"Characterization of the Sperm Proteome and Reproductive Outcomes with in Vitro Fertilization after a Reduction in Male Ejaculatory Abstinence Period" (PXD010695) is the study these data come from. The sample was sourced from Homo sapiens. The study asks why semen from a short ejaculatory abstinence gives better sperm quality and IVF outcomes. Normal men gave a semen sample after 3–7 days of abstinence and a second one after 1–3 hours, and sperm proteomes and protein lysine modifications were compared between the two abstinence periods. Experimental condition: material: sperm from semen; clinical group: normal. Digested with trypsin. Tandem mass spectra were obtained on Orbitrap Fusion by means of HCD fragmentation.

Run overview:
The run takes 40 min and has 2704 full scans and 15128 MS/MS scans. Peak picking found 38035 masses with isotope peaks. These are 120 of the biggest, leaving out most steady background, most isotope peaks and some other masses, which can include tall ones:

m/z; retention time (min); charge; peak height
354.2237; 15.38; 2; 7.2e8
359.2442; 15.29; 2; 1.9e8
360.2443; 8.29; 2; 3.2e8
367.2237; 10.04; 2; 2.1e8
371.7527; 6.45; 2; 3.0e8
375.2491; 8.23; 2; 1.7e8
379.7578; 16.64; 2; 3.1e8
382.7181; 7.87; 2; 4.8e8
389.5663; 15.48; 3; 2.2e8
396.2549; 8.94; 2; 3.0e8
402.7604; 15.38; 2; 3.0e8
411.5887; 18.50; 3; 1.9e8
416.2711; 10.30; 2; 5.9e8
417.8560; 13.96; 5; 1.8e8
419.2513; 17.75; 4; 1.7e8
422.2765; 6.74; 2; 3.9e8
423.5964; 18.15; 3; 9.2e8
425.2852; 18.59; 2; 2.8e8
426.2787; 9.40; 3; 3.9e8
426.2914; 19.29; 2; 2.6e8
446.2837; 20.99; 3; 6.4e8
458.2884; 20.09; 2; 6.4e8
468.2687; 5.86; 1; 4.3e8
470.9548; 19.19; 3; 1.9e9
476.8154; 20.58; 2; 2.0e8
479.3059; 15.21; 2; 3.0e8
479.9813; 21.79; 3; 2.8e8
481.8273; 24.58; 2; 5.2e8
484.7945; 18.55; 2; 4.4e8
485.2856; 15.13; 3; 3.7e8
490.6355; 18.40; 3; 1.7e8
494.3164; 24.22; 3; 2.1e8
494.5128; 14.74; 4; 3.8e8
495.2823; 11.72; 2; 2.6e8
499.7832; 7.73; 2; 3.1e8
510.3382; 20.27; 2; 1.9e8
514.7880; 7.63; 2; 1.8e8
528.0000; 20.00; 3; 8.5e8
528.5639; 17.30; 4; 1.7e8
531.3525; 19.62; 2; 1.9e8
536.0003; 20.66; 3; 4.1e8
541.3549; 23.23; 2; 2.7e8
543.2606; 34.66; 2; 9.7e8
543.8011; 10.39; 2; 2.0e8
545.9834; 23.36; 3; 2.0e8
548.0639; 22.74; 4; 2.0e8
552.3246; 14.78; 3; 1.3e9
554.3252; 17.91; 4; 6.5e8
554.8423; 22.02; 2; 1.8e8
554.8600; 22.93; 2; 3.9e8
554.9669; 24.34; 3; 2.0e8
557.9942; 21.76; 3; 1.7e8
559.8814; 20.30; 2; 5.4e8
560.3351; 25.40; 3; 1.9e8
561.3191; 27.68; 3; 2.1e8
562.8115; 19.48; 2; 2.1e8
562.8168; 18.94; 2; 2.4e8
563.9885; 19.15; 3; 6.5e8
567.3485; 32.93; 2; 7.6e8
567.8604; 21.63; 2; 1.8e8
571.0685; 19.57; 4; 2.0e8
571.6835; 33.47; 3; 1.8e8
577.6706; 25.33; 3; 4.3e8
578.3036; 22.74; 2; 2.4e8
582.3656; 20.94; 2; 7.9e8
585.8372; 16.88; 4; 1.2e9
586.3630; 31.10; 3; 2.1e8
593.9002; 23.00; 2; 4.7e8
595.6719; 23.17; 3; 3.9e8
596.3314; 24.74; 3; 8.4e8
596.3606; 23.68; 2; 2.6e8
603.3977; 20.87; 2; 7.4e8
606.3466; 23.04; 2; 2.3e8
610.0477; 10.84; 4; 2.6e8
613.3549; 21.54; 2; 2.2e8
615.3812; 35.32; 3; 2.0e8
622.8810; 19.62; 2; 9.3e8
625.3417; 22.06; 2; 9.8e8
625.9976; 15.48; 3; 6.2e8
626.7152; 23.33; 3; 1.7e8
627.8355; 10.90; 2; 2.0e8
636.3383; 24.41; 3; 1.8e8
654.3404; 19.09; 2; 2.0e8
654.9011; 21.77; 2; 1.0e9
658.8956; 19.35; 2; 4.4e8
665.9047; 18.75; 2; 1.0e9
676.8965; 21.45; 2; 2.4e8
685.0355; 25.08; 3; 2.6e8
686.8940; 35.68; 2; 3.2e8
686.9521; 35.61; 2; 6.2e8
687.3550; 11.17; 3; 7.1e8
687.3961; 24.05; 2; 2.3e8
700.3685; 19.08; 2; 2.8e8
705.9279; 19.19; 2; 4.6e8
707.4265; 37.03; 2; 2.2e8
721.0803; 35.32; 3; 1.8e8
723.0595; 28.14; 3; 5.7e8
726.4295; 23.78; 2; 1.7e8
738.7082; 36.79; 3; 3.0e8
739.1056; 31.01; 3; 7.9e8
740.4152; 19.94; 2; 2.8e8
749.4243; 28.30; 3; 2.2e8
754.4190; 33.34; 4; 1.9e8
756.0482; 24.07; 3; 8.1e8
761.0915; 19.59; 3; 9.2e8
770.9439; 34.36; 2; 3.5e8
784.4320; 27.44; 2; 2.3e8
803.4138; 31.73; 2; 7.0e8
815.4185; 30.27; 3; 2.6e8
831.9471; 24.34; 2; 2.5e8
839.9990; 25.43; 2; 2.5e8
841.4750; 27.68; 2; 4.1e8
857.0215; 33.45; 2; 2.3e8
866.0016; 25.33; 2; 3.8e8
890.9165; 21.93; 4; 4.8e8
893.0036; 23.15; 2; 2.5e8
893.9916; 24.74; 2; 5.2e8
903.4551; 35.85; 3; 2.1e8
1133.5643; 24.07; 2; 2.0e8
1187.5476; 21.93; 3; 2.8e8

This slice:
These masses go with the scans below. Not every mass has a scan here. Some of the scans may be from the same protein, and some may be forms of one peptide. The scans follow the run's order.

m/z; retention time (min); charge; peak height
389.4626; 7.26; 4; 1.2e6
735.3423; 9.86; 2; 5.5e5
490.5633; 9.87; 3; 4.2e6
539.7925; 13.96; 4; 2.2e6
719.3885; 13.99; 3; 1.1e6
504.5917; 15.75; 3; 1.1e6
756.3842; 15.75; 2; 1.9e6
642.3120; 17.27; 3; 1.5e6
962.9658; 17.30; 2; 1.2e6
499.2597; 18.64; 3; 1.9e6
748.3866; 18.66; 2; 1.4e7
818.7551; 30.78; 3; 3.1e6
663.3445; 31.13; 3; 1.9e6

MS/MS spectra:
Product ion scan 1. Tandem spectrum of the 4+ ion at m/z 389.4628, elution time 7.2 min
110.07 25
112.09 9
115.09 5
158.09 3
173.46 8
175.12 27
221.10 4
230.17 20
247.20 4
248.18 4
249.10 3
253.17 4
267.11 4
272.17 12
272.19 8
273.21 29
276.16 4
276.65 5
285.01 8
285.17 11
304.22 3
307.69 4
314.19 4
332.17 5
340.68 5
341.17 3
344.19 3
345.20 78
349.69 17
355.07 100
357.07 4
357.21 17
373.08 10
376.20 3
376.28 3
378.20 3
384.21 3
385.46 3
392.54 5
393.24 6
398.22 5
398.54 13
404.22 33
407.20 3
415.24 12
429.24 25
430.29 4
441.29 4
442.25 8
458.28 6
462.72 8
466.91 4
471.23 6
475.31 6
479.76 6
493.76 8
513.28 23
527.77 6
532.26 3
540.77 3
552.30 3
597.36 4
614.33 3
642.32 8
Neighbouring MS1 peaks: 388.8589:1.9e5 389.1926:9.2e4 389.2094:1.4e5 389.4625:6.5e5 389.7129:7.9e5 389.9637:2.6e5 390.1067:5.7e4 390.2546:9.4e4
Peak assignments:
y1 175.12
y4++ 285.17
y5++ 349.69
y6++ 407.20
y7++ 471.23
y9+++ 404.22
b1 345.20
b2 458.28
b3++ 307.69
b5++ 429.24
b6++ 493.76
y1-NH3 158.09
y2-NH3 314.19
y3-NH3 415.24
y4-NH3 552.30
y4-H2O++ 276.16
y4-NH3++ 276.65
y5-H2O++ 340.68
y5-NH3++ 341.17
y7-NH3++ 462.72
y8-NH3++ 540.77
b3-NH3 597.36
a2 430.29
int. EH-H2O 249.10
int. EH 267.11
int. LRQD 513.28
immonium H 110.07
immonium R-NH3 112.09
intact tag 230.17
Proposed peptide: (tmt)-DLRQDEHTRR
Estimated probability: 99%

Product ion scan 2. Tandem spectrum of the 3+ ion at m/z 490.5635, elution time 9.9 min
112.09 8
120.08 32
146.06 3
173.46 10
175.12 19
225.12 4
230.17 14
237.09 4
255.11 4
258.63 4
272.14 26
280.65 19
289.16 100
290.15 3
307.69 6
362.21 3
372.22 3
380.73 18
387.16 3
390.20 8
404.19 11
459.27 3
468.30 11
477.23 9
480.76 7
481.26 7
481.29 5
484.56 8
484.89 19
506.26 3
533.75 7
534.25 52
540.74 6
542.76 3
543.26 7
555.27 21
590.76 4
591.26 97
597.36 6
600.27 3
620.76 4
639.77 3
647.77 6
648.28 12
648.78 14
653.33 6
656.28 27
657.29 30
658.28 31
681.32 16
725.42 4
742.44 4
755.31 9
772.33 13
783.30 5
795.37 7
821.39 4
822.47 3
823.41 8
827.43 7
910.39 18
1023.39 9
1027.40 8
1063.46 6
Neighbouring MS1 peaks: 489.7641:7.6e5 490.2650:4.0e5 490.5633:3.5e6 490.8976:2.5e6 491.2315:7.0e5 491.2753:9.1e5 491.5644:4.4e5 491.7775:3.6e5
Peak assignments:
y1 175.12
y2 289.16
y3 404.19
y4++ 280.65
y9++ 540.74
b1 390.20
b2 477.23
b3 534.25
b4 681.32
b5 795.37
b6 910.39
b7++ 533.75
b8++ 591.26
y2-NH3 272.14
y3-NH3 387.16
y4-NH3 543.26
y5-NH3 658.28
y6-NH3 772.33
y9-NH3 1063.46
b9-NH3++ 639.77
a1 362.21
a3 506.26
a4 653.33
parent-H2O+++ 484.56
parent-NH3+++ 484.89
immonium R-NH3 112.09
immonium F 120.08
intact tag 230.17
Proposed peptide: (tmt)-C(cam)SGFNDRDNR
Estimated probability: 99%

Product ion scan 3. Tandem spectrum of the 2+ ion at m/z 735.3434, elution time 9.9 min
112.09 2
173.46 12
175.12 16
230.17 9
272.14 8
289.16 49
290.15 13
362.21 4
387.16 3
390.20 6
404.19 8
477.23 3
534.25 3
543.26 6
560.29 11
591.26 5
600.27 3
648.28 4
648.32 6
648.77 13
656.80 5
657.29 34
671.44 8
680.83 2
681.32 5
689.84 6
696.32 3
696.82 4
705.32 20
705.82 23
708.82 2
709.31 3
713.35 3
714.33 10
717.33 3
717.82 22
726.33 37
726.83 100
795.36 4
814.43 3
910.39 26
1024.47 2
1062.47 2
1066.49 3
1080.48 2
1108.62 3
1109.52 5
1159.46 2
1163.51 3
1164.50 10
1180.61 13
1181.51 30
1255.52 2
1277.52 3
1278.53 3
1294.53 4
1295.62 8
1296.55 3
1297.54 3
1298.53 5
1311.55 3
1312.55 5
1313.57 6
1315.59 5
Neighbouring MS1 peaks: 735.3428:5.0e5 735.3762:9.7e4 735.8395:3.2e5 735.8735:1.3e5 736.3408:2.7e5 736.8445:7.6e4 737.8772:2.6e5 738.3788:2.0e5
Same neutral mass as scan 2, in a different charge state and at about the same time. Recurring here: scan 2's b3, b4, b5, b6, b8++, y1, y2 and y3.
Peak assignments:
y1 175.12
y2 289.16
y3 404.19
y4 560.29
y9 1080.48
b1 390.20
b2 477.23
b3 534.25
b4 681.32
b5 795.36
b6 910.39
b7 1066.49
b8 1181.51
b8++ 591.26
b9++ 648.28
y2-NH3 272.14
y3-NH3 387.16
y4-NH3 543.26
y9-H2O 1062.47
b8-H2O 1163.51
b8-NH3 1164.50
b9-NH3 1278.53
a1 362.21
parent-H2O++ 726.33
parent-NH3++ 726.83
immonium R-NH3 112.09
intact tag 230.17
Proposed peptide: (tmt)-C(cam)SGFNDRDNR
Estimated probability: 99%

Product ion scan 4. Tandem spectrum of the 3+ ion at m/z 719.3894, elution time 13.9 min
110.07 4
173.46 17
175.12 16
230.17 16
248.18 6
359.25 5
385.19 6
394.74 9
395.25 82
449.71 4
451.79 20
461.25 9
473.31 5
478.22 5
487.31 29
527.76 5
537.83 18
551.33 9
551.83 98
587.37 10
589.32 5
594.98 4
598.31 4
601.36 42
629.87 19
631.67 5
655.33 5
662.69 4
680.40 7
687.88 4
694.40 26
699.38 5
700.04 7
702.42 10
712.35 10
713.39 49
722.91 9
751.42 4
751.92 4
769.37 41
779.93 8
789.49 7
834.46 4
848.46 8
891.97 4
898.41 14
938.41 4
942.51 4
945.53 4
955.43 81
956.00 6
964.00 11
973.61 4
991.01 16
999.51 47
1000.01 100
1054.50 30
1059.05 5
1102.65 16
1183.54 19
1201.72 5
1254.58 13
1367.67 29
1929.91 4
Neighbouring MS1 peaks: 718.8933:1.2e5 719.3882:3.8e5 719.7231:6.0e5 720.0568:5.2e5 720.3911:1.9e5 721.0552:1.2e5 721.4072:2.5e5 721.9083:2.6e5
Peak assignments:
y1 175.12
y4 461.25
y5 598.31
y6 655.33
y7 712.35
y8 769.37
y8++ 385.19
y9 898.41
y9++ 449.71
y10 955.43
y10++ 478.22
y11 1054.50
y11++ 527.76
y12 1183.54
y13 1254.58
y14 1367.67
b3 789.49
b3++ 395.25
b4++ 451.79
b5 973.61
b5++ 487.31
b6 1102.65
b6++ 551.83
b7 1201.72
b7++ 601.36
b8++ 629.87
b9++ 694.40
b10++ 722.91
b11++ 751.42
b12++ 779.93
b13++ 848.46
b14++ 891.97
b15++ 956.00
y10-NH3 938.41
parent-H2O+++ 713.39
immonium H 110.07
intact tag 230.17
b11++ isotope 751.92
Proposed peptide: (tmt)-SK(tmt)DLAEVGEGGGHSQAR
Estimated probability: 99%

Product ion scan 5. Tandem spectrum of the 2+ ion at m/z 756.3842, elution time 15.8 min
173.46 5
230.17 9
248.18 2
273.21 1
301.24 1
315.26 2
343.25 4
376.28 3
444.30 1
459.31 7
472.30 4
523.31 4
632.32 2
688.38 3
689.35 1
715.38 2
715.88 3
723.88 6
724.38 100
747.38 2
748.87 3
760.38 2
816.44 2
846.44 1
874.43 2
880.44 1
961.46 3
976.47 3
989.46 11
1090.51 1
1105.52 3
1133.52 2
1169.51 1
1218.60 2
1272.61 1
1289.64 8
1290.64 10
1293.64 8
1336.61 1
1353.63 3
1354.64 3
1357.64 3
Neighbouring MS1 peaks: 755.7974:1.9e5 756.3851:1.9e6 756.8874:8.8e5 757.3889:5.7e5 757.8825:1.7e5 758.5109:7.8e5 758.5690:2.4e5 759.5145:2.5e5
Peak assignments:
y1 376.28
y2 523.31
y6 880.44
y8 1169.51
b1 343.25
b2 472.30
b3 632.32
b4 689.35
b5 760.38
b6 874.43
b7 989.46
y2-CH4SO 459.31
y4-CH4SO 688.38
y6-CH4SO 816.44
y7-CH4SO 976.47
y8-CH4SO 1105.52
a1 315.26
a2 444.30
a6 846.44
a7 961.46
parent-CH4SO++ 724.38
parent-H2O++ 747.38
intact tag 230.17
Proposed peptide: (tmt)-LEC(cam)GANDM(ox)K(tmt)
Estimated probability: 99%

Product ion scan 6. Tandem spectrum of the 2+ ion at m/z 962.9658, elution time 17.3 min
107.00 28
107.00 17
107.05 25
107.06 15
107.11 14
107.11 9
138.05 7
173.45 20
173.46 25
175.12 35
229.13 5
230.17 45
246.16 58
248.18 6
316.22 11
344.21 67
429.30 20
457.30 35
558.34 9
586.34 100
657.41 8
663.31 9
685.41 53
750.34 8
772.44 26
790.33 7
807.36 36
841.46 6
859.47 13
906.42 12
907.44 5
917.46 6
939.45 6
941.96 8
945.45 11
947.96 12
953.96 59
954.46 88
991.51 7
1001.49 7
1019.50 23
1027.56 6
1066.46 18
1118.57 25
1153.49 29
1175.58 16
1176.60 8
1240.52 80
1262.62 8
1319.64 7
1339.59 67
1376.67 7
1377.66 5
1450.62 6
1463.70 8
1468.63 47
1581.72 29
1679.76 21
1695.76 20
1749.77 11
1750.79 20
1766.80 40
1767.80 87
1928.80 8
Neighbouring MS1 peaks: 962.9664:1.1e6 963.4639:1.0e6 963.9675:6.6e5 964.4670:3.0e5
Peak assignments:
y1 175.12
y2 246.16
y7 663.31
y8 750.34
y9 807.36
y10 906.42
y11 1066.46
y12 1153.49
y13 1240.52
y14 1339.59
y15 1468.63
y16 1581.72
b1 344.21
b2 457.30
b3 586.34
b4 685.41
b5 772.44
b6 859.47
b7 1019.50
b8 1118.57
b9 1175.58
b10 1262.62
b11 1319.64
b12 1376.67
b13 1463.70
b15 1679.76
y2-NH3 229.13
y9-NH3 790.33
y15-H2O 1450.62
b6-H2O 841.46
b7-H2O 1001.49
a1 316.22
a2 429.30
a3 558.34
a4 657.41
a7 991.51
parent-H2O++ 953.96
parent-NH3++ 954.46
intact tag 230.17
Proposed peptide: (tmt)-NLEVSSC(cam)VGSGGSSEAR
Estimated probability: 99%

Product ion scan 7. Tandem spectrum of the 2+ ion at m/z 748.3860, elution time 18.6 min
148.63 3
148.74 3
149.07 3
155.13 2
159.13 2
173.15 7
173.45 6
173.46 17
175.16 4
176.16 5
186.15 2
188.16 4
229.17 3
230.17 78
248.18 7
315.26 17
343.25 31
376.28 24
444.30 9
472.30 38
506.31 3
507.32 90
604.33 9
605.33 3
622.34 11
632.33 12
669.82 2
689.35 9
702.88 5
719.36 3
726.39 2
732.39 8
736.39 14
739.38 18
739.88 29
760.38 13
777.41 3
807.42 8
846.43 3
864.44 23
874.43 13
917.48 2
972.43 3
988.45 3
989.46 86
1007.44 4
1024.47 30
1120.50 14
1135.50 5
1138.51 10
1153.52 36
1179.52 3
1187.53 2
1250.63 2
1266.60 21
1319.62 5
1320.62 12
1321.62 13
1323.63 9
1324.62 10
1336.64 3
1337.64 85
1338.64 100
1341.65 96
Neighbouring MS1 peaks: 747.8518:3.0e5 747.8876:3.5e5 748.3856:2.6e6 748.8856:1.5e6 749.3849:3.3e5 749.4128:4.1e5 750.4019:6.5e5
Compared with scan 5, the neutral mass is about 16.00 Da lighter. Shared peaks include scan 5's b1, b2, b3, b4, b5, b6, b7 and y1. Moved by the same mass: scan 5's y2 to 507.32, y6 to 864.44, y8 to 1153.52.
Peak assignments:
y1 376.28
y2 507.32
y3 622.34
y4 736.39
y5 807.42
y6 864.44
y7 1024.47
y8 1153.52
b1 343.25
b2 472.30
b3 632.33
b4 689.35
b5 760.38
b6 874.43
b7 989.46
b8 1120.50
y4-NH3 719.36
y6-H2O 846.43
y7-NH3 1007.44
y8-H2O 1135.50
b7-NH3 972.43
a1 315.26
a2 444.30
a3 604.33
a5 732.39
parent-H2O++ 739.38
parent-NH3++ 739.88
intact tag 230.17
Proposed peptide: (tmt)-LEC(cam)GANDMK(tmt)
Estimated probability: 99%

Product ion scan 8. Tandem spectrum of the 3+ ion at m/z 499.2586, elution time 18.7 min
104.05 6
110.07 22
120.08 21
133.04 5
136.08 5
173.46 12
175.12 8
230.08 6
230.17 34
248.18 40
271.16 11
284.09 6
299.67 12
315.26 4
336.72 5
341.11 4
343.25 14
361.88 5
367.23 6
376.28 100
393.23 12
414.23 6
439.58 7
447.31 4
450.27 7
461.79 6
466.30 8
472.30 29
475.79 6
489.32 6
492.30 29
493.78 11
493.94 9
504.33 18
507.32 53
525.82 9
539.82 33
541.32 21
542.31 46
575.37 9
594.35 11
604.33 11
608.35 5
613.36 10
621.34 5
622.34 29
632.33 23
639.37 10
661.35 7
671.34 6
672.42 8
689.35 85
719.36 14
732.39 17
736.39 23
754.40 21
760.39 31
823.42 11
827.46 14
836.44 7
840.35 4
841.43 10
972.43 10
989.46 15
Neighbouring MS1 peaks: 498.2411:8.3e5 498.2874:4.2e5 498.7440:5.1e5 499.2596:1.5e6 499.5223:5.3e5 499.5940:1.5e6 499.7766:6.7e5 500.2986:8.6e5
The same neutral mass as scan 7, at another charge and at about the same time. Shared peaks include that scan's b3, b4, b5, b7, y1, y2, y3 and y4.
Peak assignments:
y1 376.28
y2 507.32
y3 622.34
y4 736.39
b1 343.25
b2 472.30
b3 632.33
b4 689.35
b5 760.39
b7 989.46
y4-NH3 719.36
b4-H2O 671.34
b7-NH3 972.43
a1 315.26
a3 604.33
a4 661.35
a5 732.39
int. ND 230.08
immonium M 104.05
immonium C(cam) 133.04
intact tag 230.17
Proposed peptide: (tmt)-LEC(cam)GANDMK(tmt)
Estimated probability: 99%

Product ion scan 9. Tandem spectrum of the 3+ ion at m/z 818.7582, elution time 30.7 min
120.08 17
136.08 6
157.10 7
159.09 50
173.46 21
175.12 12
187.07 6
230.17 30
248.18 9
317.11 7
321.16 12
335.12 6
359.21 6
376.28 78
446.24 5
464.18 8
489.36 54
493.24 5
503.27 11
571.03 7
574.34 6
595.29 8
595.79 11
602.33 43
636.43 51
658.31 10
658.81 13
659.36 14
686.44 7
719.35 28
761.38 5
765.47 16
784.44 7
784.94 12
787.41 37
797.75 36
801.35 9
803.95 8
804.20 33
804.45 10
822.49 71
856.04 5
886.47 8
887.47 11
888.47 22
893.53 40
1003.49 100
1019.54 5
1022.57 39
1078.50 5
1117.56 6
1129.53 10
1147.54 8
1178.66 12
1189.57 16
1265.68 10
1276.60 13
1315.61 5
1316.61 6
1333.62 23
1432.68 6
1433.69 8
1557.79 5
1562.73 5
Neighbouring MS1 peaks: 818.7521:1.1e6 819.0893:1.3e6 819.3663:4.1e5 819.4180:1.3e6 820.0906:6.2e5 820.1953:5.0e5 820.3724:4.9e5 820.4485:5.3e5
Peak assignments:
y1 376.28
y2 489.36
y3 636.43
y4 765.47
y5 822.49
y6 893.53
y7 1022.57
y9 1178.66
y10 1265.68
b1 359.21
b2 446.24
b3 503.27
b4 602.33
b5 659.36
b6 787.41
b7 888.47
b8 1003.49
b9 1189.57
b10 1276.60
b11 1333.62
b12 1432.68
b11-H2O 1315.61
b11-NH3 1316.61
a4 574.34
int. GV 157.10
int. GE 187.07
immonium F 120.08
immonium W 159.09
intact tag 230.17
b12 isotope 1433.69
Proposed peptide: (tmt)-ESGVGQTDWSGVEAGEFLK(tmt)
Estimated probability: 99%

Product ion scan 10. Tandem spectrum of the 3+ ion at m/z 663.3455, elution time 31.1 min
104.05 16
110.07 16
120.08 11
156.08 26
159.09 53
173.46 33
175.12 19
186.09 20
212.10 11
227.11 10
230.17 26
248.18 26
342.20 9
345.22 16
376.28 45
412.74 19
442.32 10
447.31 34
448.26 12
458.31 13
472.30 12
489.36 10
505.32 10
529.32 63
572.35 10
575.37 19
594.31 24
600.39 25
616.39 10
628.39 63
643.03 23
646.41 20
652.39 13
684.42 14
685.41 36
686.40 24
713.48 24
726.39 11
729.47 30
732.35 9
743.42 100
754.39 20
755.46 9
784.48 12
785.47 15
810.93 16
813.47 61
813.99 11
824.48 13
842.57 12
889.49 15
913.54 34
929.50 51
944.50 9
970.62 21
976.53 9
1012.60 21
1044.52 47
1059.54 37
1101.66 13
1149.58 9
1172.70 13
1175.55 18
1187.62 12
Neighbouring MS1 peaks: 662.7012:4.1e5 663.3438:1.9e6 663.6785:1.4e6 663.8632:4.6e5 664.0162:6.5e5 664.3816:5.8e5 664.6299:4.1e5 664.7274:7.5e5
Peak assignments:
y1 175.12
y3 345.22
y4 458.31
y5 572.35
y6 686.40
y7 743.42
y8 929.50
y9 1044.52
y10 1175.55
b2 472.30
b3 529.32
b4 628.39
b5 685.41
b6 813.47
b7 944.50
b8 1059.54
y7-NH3 726.39
a4 600.39
a6 785.47
int. GQ 186.09
immonium M 104.05
immonium W 159.09
intact tag 230.17
Proposed peptide: (tmt)-ELGVGQMDWGNNLGLR
Estimated probability: 99%
Probably mixed in: (tmt)-LVGQGASAVLLDLPNSGGEAQAK(tmt) (4+), giving y1 376.28, b2 442.32, y2 447.31, y3 575.37, y4 646.41, b5 684.42, b6 755.46, y7 889.49, b8 913.54, y8 976.53, b9 1012.60, y10 1187.62

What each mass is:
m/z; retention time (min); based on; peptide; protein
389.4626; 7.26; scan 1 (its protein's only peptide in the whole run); (tmt)-DLRQDEHTRR; RHOC (rests on one peptide)
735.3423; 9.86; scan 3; (tmt)-C(cam)SGFNDRDNR; UMOD
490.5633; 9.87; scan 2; (tmt)-C(cam)SGFNDRDNR; UMOD
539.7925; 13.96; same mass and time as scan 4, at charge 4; (tmt)-SK(tmt)DLAEVGEGGGHSQAR; TNKS1BP1
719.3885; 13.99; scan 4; (tmt)-SK(tmt)DLAEVGEGGGHSQAR; TNKS1BP1
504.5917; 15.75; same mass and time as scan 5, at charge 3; (tmt)-LEC(cam)GANDM(ox)K(tmt); UMOD
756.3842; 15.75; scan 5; (tmt)-LEC(cam)GANDM(ox)K(tmt); UMOD
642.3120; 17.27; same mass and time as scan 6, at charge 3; (tmt)-NLEVSSC(cam)VGSGGSSEAR; TNKS1BP1
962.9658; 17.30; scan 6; (tmt)-NLEVSSC(cam)VGSGGSSEAR; TNKS1BP1
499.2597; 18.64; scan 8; (tmt)-LEC(cam)GANDMK(tmt); UMOD
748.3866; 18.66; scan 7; (tmt)-LEC(cam)GANDMK(tmt); UMOD
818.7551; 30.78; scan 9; (tmt)-ESGVGQTDWSGVEAGEFLK(tmt); TNKS1BP1
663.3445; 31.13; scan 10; (tmt)-ELGVGQMDWGNNLGLR; TNKS1BP1

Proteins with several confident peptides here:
- Scans 2, 3, 5, 7 and 8: 2 peptides of Uromodulin (UMOD, P07911). These scans cover residues 333-341 and 366-375 of its 640 residues.
- Scans 4, 6, 9 and 10: 4 peptides of 182 kDa tankyrase-1-binding protein (TNKS1BP1, Q9C0C2). These scans cover residues 1169-1185, 1235-1270 and 1303-1318 of its 1729 residues.